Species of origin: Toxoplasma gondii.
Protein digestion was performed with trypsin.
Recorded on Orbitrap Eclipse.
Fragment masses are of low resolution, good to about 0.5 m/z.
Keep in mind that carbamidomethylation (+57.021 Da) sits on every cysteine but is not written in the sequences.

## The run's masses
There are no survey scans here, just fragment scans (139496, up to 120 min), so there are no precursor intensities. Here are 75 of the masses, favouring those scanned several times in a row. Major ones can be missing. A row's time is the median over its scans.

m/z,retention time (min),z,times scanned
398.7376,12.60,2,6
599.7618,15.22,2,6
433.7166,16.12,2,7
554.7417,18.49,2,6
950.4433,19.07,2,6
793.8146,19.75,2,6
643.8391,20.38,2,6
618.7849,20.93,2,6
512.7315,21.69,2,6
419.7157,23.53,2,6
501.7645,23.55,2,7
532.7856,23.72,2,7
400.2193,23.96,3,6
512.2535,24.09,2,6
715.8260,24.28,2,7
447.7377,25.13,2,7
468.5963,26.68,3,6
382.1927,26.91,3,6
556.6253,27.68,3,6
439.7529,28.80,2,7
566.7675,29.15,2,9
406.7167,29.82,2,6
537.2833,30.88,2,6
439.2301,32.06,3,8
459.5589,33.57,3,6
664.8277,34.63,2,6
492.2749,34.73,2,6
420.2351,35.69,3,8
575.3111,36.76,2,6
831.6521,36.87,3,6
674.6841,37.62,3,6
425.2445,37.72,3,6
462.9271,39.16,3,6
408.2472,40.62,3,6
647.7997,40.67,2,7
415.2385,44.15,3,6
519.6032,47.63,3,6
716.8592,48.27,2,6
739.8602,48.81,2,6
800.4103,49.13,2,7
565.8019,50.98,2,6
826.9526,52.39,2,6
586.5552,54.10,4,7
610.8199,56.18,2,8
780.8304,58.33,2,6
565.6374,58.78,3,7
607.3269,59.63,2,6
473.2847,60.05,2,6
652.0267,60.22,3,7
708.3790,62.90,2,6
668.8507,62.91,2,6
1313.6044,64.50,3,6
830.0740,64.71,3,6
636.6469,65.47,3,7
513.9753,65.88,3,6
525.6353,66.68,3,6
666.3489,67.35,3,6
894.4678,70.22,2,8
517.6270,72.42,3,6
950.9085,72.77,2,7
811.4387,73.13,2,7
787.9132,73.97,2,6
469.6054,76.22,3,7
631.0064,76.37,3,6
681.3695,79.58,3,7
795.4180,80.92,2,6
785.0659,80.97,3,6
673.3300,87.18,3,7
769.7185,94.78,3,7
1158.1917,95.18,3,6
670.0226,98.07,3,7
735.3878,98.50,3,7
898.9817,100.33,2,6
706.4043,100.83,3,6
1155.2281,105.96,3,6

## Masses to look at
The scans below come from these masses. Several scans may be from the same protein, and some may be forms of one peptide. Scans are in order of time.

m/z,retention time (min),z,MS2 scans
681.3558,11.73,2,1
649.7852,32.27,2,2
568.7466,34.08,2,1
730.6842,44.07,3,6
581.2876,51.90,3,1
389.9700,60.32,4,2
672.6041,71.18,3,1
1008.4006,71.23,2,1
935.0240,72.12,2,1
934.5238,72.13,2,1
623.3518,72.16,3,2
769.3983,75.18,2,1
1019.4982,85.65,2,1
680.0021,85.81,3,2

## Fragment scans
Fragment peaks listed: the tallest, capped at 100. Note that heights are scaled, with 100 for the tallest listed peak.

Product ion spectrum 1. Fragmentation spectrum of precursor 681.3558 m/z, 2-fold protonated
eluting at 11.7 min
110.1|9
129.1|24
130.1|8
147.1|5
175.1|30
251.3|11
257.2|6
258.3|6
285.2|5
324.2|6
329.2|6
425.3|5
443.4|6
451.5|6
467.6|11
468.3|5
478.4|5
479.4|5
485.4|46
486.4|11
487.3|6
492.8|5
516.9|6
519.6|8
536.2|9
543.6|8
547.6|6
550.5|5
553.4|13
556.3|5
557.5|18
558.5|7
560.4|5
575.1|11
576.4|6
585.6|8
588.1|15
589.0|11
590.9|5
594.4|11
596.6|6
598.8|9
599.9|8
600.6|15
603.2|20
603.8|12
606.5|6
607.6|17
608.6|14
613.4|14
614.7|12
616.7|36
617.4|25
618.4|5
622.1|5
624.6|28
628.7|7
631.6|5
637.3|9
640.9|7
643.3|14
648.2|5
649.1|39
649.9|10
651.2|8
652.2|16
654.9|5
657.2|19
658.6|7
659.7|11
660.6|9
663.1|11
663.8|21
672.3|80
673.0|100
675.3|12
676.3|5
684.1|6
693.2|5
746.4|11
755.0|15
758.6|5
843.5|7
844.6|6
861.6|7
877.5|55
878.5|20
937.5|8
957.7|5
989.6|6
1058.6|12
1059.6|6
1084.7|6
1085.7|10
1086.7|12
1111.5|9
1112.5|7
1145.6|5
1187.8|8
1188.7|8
Possible peptides: not identified

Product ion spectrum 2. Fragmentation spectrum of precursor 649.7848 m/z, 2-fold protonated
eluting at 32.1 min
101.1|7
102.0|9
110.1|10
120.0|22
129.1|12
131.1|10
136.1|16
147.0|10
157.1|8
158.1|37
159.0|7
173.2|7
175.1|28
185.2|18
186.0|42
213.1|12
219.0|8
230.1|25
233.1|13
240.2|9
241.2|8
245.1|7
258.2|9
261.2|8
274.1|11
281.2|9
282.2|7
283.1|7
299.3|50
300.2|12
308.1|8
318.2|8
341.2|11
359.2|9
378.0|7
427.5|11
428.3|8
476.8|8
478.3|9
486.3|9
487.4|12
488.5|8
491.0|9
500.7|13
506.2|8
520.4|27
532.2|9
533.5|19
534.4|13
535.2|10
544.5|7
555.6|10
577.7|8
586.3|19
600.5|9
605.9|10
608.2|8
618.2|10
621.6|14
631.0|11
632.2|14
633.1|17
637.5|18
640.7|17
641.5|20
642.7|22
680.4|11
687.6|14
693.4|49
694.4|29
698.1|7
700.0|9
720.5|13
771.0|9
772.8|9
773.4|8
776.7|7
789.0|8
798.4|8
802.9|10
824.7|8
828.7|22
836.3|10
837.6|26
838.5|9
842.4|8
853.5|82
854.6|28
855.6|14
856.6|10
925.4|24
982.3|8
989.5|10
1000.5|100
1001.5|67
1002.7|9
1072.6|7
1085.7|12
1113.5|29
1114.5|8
Possible peptides:
1) NALFCCGETAR (0.99)
Source protein: Regulator of chromosome condensation (RCC1) repeat-containing protein (TGME49_310290, S8ES19)
Interpreted peaks: 120.0 imm F | 157.1 y1-H2O | 158.1 a2 | 175.1 y1 | 186.0 b2 | 281.2 b3-H2O | 299.3 b3 | 500.7 y8^2 | 533.5 y5 | 693.4 y6 | 694.4 y6+i | 853.5 y7 | 854.6 y7+i | 1000.5 y8 | 1001.5 y8+i | 1113.5 y9 | 1114.5 y9+i

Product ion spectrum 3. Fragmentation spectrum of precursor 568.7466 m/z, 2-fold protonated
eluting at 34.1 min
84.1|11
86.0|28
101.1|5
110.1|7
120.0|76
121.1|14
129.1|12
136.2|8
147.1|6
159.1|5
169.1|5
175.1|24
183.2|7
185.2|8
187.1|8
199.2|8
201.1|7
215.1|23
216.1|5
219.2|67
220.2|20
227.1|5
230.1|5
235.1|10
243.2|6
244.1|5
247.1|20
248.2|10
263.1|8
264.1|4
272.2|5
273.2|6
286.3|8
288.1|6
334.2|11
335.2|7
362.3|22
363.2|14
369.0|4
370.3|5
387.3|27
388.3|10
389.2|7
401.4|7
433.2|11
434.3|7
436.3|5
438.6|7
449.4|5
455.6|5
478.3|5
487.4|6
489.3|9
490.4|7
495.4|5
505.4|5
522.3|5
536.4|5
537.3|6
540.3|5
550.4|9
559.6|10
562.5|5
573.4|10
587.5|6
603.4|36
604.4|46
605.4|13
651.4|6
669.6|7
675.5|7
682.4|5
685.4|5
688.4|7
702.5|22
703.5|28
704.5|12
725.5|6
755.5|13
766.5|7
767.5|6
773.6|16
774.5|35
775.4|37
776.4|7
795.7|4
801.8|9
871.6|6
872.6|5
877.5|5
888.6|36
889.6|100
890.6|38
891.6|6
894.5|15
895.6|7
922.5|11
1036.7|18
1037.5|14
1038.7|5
Possible peptides:
1) VDFSDADPDR (0.99)
Source protein: Regulator of chromosome condensation (RCC1) repeat-containing protein (TGME49_310290, S8ES19)
Interpreted peaks: 120.0 imm F | 175.1 y1 | 187.1 a2 | 215.1 b2 | 272.2 y2-H2O | 273.2 y2-NH3 | 334.2 a3 | 362.3 b3 | 370.3 y3-NH3 | 387.3 y3 | 388.3 y3+i | 449.4 b4 | 559.6 parent-H2O^2 | 573.4 y5 | 688.4 y6 | 775.4 y7 | 776.4 y7+i | 922.5 y8 | 1037.5 y9 | 1038.7 y9+i

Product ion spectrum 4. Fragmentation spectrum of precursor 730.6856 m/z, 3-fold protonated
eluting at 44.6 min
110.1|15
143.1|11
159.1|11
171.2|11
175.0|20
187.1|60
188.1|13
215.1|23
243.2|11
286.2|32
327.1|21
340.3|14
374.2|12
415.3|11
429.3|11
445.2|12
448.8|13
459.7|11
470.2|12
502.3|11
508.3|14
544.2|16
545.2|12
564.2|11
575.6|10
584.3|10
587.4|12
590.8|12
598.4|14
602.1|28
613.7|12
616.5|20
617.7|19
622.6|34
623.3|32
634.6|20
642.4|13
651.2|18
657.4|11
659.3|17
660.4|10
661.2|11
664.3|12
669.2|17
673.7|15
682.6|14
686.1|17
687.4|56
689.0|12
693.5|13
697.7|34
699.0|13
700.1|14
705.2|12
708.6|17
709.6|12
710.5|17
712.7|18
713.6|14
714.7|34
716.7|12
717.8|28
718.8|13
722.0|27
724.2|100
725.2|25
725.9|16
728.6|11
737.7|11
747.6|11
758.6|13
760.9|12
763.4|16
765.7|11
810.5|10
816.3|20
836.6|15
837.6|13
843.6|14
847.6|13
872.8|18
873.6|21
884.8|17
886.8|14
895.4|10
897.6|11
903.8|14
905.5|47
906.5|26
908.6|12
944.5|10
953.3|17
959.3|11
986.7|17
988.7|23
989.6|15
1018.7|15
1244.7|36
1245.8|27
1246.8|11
Possible peptides:
1) TIAVDSEETPELPSSSEKDR (0.99)
Source protein: Regulator of chromosome condensation (RCC1) repeat-containing protein (TGME49_310290, S8ES19)
Interpreted peaks: 175.0 y1 | 187.1 a2 | 215.1 b2 | 286.2 b3 | 622.6 y11^2 | 905.5 y8 | 906.5 y8+i | 953.3 y17^2 | 988.7 y18^2 | 1244.7 y11 | 1245.8 y11+i

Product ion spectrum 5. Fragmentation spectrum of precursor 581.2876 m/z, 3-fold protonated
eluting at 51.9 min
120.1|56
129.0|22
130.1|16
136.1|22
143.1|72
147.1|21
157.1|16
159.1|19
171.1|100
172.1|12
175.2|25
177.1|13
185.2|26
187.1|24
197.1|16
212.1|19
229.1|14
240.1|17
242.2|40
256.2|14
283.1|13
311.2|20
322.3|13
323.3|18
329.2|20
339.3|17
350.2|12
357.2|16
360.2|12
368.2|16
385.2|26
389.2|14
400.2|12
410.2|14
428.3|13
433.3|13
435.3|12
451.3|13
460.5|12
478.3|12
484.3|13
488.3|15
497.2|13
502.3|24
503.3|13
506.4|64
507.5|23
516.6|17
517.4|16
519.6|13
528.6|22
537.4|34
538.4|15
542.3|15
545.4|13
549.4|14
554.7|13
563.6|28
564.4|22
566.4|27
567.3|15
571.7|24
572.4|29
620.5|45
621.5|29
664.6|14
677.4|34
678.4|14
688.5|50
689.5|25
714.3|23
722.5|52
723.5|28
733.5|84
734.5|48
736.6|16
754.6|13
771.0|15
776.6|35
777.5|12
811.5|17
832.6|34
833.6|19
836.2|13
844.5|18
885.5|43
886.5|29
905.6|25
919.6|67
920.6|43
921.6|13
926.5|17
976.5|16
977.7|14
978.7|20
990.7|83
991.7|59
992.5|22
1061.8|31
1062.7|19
Possible peptides:
1) AAVDDGSAPNGVWIGGQK (0.90)
Source protein: Profilin (PRF, A0A125YS70)
Interpreted peaks: 143.1 b2 | 147.1 y1 | 159.1 imm W | 242.2 b3 | 357.2 b4 | 389.2 y4 | 478.3 b11^2 | 484.3 y5-H2O | 502.3 y5 | 528.6 y10^2 | 677.4 b14^2 | 688.5 y6 | 689.5 y6+i | 836.2 y17^2 | 844.5 y8

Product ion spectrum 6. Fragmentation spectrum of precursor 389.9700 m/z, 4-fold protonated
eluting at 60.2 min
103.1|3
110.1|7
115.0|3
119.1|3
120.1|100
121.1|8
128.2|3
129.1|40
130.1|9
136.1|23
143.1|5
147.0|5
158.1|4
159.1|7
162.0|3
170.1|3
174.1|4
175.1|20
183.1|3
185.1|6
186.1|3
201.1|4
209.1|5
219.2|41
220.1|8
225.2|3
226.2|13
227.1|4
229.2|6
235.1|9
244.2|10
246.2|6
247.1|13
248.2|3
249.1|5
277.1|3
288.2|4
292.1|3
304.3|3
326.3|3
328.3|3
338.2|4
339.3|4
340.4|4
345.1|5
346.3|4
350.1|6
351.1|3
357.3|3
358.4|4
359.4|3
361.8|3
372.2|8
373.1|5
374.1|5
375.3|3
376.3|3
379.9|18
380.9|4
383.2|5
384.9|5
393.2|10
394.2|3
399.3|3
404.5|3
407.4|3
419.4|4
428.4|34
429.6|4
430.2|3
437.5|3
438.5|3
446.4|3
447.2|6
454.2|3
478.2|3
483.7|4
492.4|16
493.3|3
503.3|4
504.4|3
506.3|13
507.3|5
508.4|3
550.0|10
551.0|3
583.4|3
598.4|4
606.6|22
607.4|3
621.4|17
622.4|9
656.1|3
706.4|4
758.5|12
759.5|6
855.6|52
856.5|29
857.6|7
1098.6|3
Possible peptides:
1) VFVLDKPHDLFAR (0.99)
Source protein: Regulator of chromosome condensation (RCC1) repeat-containing protein (TGME49_310290, S8ES19)
Interpreted peaks: 110.1 imm H | 120.1 imm F | 158.1 y1-NH3 | 175.1 y1 | 219.2 a2 | 246.2 y2 | 247.1 b2 | 379.9 y6^2 | 393.2 y3 | 394.2 y3+i | 428.4 y7^2 | 492.4 y8^2 | 506.3 y4 | 507.3 y4+i | 550.0 y9^2 | 606.6 y10^2 | 621.4 y5 | 758.5 y6 | 759.5 y6+i | 855.6 y7 | 856.5 y7+i | 1098.6 y9

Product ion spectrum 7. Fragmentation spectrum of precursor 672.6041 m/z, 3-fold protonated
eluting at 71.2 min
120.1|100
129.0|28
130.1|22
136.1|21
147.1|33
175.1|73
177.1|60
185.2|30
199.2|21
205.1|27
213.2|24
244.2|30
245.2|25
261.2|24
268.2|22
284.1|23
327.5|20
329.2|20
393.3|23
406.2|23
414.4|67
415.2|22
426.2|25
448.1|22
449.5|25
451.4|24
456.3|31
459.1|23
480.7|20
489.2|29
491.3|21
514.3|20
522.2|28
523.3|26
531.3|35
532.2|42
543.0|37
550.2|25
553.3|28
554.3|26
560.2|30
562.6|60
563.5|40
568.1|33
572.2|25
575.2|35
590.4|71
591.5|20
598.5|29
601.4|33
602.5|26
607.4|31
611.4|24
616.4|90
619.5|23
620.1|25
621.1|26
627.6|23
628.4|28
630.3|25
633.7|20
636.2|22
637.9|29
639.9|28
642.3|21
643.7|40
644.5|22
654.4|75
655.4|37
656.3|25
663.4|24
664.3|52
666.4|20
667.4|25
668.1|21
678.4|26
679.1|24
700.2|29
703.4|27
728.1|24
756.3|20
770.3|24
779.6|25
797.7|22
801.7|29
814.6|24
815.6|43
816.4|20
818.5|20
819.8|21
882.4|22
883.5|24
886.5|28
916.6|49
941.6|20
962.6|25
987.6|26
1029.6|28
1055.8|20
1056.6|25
Possible peptides:
1) GFEYNDCTFDITM[Oxidation]CAR (0.95)
Source protein: Profilin (PRF, A0A125YS70)
Interpreted peaks: 120.1 imm F | 136.1 imm Y | 175.1 y1 | 177.1 a2 | 205.1 b2 | 406.2 y3 | 553.3 y4 | 568.1 b9^2 | 611.4 b5 | 616.4 b10-H2O^2 | 654.4 y5 | 655.4 y5+i | 703.4 y11^2 | 882.4 y7

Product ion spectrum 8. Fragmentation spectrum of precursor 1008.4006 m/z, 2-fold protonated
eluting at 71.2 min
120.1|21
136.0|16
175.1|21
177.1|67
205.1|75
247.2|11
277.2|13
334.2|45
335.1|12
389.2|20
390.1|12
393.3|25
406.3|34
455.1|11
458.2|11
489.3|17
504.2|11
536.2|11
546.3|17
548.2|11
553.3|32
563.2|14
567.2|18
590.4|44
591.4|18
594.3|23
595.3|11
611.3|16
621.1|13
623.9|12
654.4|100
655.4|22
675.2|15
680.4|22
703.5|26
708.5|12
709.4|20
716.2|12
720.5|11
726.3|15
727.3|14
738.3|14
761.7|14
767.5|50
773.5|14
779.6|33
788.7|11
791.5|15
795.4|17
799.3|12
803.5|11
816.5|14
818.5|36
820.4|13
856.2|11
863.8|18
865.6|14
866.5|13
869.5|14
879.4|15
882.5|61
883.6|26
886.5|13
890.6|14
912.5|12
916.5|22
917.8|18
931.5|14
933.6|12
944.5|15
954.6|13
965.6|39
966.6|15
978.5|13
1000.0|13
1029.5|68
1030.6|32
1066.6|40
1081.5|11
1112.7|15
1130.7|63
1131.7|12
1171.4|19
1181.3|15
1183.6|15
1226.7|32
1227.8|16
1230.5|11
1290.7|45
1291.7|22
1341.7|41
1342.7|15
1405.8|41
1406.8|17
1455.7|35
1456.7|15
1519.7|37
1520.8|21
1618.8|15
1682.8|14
Same neutral mass as scan 7, at another charge and at about the same time. The peaks in common include that scan's b2, b5, y1, y3, y4, y5, y7 and y11^2.
Possible peptides:
1) GFEYNDCTFDITM[Oxidation]CAR (0.99)
Source protein: Profilin (PRF, A0A125YS70)
Interpreted peaks: 120.1 imm F | 136.0 imm Y | 175.1 y1 | 177.1 a2 | 205.1 b2 | 334.2 b3 | 406.3 y3 | 553.3 y4 | 594.3 b5-NH3 | 595.3 b5-NH3+i | 611.3 b5 | 654.4 y5 | 655.4 y5+i | 703.5 y11^2 | 709.4 b6-NH3 | 726.3 b6 | 767.5 y6 | 882.5 y7 | 883.6 y7+i | 886.5 b7 | 1029.5 y8 | 1030.6 y8+i | 1130.7 y9 | 1131.7 y9+i | 1290.7 y10 | 1291.7 y10+i | 1405.8 y11 | 1406.8 y11+i | 1519.7 y12 | 1520.8 y12+i | 1682.8 y13

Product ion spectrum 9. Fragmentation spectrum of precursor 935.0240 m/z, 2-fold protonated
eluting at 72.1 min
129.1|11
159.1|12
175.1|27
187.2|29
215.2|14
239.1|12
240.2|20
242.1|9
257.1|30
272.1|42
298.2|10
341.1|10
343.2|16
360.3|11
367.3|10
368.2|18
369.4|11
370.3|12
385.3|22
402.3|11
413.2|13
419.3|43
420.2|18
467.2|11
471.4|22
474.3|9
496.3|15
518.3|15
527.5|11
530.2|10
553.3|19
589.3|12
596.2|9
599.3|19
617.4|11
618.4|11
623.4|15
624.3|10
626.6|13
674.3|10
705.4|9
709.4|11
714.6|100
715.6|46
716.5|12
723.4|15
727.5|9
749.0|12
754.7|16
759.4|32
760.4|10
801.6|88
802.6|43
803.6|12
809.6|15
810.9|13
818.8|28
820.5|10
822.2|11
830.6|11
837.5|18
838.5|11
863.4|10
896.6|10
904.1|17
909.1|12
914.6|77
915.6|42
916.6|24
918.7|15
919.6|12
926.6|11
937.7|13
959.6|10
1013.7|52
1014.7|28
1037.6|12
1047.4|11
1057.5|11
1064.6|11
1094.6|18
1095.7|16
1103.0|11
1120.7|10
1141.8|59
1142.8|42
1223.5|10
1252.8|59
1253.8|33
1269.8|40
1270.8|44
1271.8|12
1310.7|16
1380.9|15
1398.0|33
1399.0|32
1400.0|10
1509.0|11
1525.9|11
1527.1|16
Possible peptides:
1) TLQQQQQVLSPVVFPR with an M+1 precursor (0.99)
Source protein: Regulator of chromosome condensation (RCC1) repeat-containing protein (TGME49_310290, S8ES19)
Interpreted peaks: 175.1 y1 | 187.2 a2 | 215.2 b2 | 272.1 y2 | 343.2 b3 | 402.3 y3-NH3 | 419.3 y3 | 471.4 b4 | 518.3 y4 | 599.3 b5 | 617.4 y5 | 709.4 b6-H2O | 714.6 y6 | 715.6 y6+i | 727.5 b6 | 801.6 y7 | 802.6 y7+i | 837.5 b7-H2O | 896.6 y8-H2O | 914.6 y8 | 915.6 y8+i | 937.7 b8-NH3 | 1013.7 y9 | 1014.7 y9+i | 1141.8 y10 | 1142.8 y10+i | 1252.8 y11-NH3 | 1253.8 y11-NH3+i | 1269.8 y11 | 1380.9 y12-NH3 | 1398.0 y12 | 1399.0 y12+i | 1525.9 y13

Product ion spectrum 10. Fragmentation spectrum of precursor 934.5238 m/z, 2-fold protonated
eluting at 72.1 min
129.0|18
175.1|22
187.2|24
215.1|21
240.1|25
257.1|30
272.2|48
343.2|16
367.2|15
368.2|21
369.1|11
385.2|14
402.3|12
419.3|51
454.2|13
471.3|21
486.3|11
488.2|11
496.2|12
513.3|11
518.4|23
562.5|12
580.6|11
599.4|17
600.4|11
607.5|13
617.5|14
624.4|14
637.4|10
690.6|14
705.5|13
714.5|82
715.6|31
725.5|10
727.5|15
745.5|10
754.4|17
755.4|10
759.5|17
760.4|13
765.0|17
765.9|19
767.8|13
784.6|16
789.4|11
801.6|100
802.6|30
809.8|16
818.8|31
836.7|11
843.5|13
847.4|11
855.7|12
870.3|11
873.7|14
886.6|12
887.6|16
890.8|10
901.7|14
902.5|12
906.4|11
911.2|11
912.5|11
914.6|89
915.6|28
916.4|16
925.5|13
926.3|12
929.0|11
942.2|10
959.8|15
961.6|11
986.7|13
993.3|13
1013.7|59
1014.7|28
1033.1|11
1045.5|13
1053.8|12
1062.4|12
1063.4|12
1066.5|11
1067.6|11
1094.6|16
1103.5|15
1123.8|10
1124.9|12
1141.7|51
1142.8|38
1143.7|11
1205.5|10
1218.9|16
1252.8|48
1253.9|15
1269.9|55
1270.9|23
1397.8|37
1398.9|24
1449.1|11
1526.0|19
Possible peptides:
1) TLQQQQQVLSPVVFPR (0.99)
Source protein: Regulator of chromosome condensation (RCC1) repeat-containing protein (TGME49_310290, S8ES19)
Interpreted peaks: 175.1 y1 | 187.2 a2 | 215.1 b2 | 272.2 y2 | 343.2 b3 | 402.3 y3-NH3 | 419.3 y3 | 471.3 b4 | 518.4 y4 | 599.4 b5 | 617.5 y5 | 714.5 y6 | 715.6 y6+i | 727.5 b6 | 801.6 y7 | 802.6 y7+i | 914.6 y8 | 915.6 y8+i | 925.5 parent-H2O^2 | 1013.7 y9 | 1014.7 y9+i | 1067.6 b9 | 1141.7 y10 | 1142.8 y10+i | 1252.8 y11-NH3 | 1253.9 y11-NH3+i | 1269.9 y11 | 1270.9 y11+i | 1397.8 y12 | 1398.9 y12+i | 1526.0 y13

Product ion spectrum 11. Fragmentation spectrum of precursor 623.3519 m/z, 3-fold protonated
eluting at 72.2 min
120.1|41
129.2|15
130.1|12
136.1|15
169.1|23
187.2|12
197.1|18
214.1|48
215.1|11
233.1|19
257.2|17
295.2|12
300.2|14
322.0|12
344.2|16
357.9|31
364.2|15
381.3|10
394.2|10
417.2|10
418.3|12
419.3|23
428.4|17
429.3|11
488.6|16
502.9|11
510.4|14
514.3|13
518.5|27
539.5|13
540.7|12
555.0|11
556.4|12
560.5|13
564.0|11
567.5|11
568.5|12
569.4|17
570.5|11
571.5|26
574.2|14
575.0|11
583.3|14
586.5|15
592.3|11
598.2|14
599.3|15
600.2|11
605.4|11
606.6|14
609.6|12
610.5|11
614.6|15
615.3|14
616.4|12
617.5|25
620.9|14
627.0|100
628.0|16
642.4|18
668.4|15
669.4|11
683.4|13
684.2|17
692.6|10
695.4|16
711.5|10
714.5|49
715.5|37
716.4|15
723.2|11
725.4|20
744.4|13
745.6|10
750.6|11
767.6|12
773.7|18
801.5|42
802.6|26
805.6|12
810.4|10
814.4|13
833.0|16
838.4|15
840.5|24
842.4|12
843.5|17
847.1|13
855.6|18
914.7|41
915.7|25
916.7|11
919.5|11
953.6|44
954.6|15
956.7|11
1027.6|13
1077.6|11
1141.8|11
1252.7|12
The same neutral mass as scan 10, at another charge and at about the same time. Shared peaks include that scan's y3, y4, y6, y7, y8 and y10.
Possible peptides:
1) TLQQQQQVLSPVVFPR (0.99)
Source protein: Regulator of chromosome condensation (RCC1) repeat-containing protein (TGME49_310290, S8ES19)
Interpreted peaks: 120.1 imm F | 357.9 y6^2 | 419.3 y3 | 518.5 y4 | 571.5 y10^2 | 714.5 y6 | 725.4 b13^2 | 801.5 y7 | 802.6 y7+i | 914.7 y8 | 915.7 y8+i | 1141.8 y10

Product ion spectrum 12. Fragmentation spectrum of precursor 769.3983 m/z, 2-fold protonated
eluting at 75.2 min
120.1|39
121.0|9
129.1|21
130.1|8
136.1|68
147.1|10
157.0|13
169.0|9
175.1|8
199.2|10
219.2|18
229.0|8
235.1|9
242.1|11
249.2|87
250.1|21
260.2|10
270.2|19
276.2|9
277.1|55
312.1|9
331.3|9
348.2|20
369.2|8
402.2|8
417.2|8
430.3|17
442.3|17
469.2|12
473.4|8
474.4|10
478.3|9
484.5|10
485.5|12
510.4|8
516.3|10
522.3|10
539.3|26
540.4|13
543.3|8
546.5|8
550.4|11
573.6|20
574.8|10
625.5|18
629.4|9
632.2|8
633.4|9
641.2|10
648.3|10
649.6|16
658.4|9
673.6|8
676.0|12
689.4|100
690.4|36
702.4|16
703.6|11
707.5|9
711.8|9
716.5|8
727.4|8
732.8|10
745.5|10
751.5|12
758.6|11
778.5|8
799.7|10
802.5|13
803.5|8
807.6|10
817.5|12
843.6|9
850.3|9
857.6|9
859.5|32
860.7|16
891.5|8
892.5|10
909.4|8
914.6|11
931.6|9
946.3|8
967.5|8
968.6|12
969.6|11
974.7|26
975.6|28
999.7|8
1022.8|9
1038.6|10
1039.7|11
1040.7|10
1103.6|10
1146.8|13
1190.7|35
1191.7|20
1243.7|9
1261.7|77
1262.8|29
Possible peptides:
1) YLASEDGLPNFAIK (0.99)
Source protein: Regulator of chromosome condensation (RCC1) repeat-containing protein (TGME49_310290, S8ES19)
Interpreted peaks: 120.1 imm F | 129.1 y1-H2O | 147.1 y1 | 249.2 a2 | 260.2 y2 | 277.1 b2 | 331.3 y3 | 348.2 b3 | 417.2 b4-H2O | 430.3 y8^2 | 478.3 y4 | 546.5 b5-H2O | 689.4 y6 | 690.4 y6+i | 802.5 y7 | 803.5 y7+i | 859.5 y8 | 860.7 y8+i | 946.3 b9 | 974.7 y9 | 1103.6 y10 | 1190.7 y11 | 1191.7 y11+i | 1243.7 y12-H2O | 1261.7 y12 | 1262.8 y12+i

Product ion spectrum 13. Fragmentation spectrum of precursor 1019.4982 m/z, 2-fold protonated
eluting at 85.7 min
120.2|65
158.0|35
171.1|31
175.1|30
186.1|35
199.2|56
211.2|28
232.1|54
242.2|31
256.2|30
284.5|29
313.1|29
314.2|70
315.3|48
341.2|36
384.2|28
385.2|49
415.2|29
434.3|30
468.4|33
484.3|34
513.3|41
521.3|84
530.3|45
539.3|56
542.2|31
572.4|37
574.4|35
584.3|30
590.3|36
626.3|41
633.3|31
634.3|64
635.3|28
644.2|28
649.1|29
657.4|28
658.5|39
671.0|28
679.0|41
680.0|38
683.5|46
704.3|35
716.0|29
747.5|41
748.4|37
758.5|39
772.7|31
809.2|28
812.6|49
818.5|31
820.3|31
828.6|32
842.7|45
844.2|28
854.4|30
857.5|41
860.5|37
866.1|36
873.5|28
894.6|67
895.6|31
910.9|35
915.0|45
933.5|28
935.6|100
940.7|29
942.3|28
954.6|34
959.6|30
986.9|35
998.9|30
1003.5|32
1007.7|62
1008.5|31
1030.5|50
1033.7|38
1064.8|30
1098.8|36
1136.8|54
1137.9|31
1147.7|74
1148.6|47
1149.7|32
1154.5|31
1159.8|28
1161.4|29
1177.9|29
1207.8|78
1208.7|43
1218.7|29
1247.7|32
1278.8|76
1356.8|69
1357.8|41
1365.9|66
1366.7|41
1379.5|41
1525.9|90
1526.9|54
Possible peptides:
1) VVDAQCSAAELFLLSSDGR (0.99)
Source protein: Regulator of chromosome condensation (RCC1) repeat-containing protein (TGME49_310290, S8ES19)
Interpreted peaks: 120.2 imm F | 171.1 a2 | 175.1 y1 | 199.2 b2 | 232.1 y2 | 314.2 b3 | 385.2 b4 | 434.3 y4 | 513.3 b5 | 521.3 y5 | 634.3 y6 | 635.3 y6+i | 683.5 y13^2 | 747.5 y7 | 894.6 y8 | 895.6 y8+i | 1007.7 y9 | 1136.8 y10 | 1137.9 y10+i | 1207.8 y11 | 1208.7 y11+i | 1278.8 y12 | 1365.9 y13 | 1366.7 y13+i | 1525.9 y14 | 1526.9 y14+i

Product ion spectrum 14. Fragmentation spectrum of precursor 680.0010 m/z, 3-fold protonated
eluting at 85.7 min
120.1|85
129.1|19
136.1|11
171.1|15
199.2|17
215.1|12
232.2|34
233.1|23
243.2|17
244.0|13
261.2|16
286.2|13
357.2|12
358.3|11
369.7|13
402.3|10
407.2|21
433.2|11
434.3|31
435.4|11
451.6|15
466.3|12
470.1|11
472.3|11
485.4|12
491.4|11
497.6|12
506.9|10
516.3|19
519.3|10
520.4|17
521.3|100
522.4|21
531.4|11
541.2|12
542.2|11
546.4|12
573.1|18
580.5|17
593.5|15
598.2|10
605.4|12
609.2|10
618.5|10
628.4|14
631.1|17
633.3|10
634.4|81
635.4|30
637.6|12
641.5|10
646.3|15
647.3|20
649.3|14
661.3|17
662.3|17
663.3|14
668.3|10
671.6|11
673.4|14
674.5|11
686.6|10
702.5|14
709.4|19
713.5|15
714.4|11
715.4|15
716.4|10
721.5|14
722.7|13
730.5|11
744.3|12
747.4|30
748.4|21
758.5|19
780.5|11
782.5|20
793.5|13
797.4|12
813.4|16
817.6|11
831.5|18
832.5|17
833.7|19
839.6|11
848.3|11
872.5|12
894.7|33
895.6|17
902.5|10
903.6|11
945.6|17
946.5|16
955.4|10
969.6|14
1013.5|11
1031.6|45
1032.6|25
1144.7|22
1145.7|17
Same neutral mass as scan 13, in a different charge state and at about the same time. Recurring here: scan 13's b2, y2, y4, y5, y6, y7 and y8.
Possible peptides:
1) VVDAQCSAAELFLLSSDGR (0.99)
Source protein: Regulator of chromosome condensation (RCC1) repeat-containing protein (TGME49_310290, S8ES19)
Interpreted peaks: 120.1 imm F | 199.2 b2 | 232.2 y2 | 286.2 a3 | 434.3 y4 | 435.4 y4+i | 516.3 b10^2 | 521.3 y5 | 522.4 y5+i | 573.1 b11^2 | 634.4 y6 | 635.4 y6+i | 673.4 b6 | 730.5 y7-NH3 | 747.4 y7 | 813.4 b8-H2O | 831.5 b8 | 894.7 y8 | 895.6 y8+i | 902.5 b9 | 1031.6 b10 | 1032.6 b10+i | 1144.7 b11 | 1145.7 b11+i

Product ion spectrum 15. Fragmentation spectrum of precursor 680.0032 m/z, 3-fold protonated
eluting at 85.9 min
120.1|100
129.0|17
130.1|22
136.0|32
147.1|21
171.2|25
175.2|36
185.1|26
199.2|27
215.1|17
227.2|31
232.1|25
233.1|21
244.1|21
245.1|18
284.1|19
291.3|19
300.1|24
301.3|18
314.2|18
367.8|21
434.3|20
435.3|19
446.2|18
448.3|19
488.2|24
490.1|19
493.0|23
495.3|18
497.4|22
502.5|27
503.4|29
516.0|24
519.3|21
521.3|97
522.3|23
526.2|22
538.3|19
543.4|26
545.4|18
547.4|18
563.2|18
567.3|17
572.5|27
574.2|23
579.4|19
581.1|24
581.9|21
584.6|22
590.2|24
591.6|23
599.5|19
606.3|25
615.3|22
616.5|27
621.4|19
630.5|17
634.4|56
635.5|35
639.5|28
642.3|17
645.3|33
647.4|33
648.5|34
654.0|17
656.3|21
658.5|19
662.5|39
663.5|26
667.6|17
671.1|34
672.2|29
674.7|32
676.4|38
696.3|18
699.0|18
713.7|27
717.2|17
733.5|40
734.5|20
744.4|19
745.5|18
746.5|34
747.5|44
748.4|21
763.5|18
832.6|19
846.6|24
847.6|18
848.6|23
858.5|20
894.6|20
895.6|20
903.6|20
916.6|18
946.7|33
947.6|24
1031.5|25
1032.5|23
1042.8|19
The same neutral mass as scan 13, in a different charge state and at about the same time. Shared peaks include scan 13's b3, y1, y2, y4, y5, y6, y7 and y8.
Possible peptides:
1) VVDAQCSAAELFLLSSDGR (0.99)
Source protein: Regulator of chromosome condensation (RCC1) repeat-containing protein (TGME49_310290, S8ES19)
Interpreted peaks: 120.1 imm F | 171.2 a2 | 175.2 y1 | 199.2 b2 | 215.1 y2-NH3 | 232.1 y2 | 314.2 b3 | 434.3 y4 | 521.3 y5 | 522.3 y5+i | 634.4 y6 | 656.3 b6-NH3 | 747.5 y7 | 748.4 y7+i | 763.5 y14^2 | 846.6 b16^2 | 894.6 y8 | 1031.5 b10

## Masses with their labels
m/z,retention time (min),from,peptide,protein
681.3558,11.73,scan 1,unassigned,-
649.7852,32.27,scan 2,NALFCCGETAR,Regulator of chromosome condensation (RCC1) repeat-containing protein (S8ES19)
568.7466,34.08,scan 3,VDFSDADPDR,Regulator of chromosome condensation (RCC1) repeat-containing protein (S8ES19)
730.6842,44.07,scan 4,TIAVDSEETPELPSSSEKDR,Regulator of chromosome condensation (RCC1) repeat-containing protein (S8ES19)
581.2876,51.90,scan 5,AAVDDGSAPNGVWIGGQK,PRF
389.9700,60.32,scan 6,VFVLDKPHDLFAR,Regulator of chromosome condensation (RCC1) repeat-containing protein (S8ES19)
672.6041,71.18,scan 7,GFEYNDCTFDITM[Oxidation]CAR,PRF
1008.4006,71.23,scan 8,GFEYNDCTFDITM[Oxidation]CAR,PRF
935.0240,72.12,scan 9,TLQQQQQVLSPVVFPR with an M+1 precursor,Regulator of chromosome condensation (RCC1) repeat-containing protein (S8ES19)
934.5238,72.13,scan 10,TLQQQQQVLSPVVFPR,Regulator of chromosome condensation (RCC1) repeat-containing protein (S8ES19)
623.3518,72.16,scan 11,TLQQQQQVLSPVVFPR,Regulator of chromosome condensation (RCC1) repeat-containing protein (S8ES19)
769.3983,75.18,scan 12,YLASEDGLPNFAIK,Regulator of chromosome condensation (RCC1) repeat-containing protein (S8ES19)
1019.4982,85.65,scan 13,VVDAQCSAAELFLLSSDGR,Regulator of chromosome condensation (RCC1) repeat-containing protein (S8ES19)
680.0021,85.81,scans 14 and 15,VVDAQCSAAELFLLSSDGR,Regulator of chromosome condensation (RCC1) repeat-containing protein (S8ES19)

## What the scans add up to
- Scans 2, 3, 4, 6, 9, 10, 11, 12, 13, 14 and 15: 7 peptides of Regulator of chromosome condensation (RCC1) repeat-containing protein (TGME49_310290, S8ES19). These scans cover residues 284-315, 456-465, 598-608, 614-629, 702-721 and 734-747 of its 762 residues.
- Scans 5, 7 and 8: 2 peptides of Profilin (PRF, A0A125YS70). These scans cover residues 77-94 and 103-118 of its 165 residues.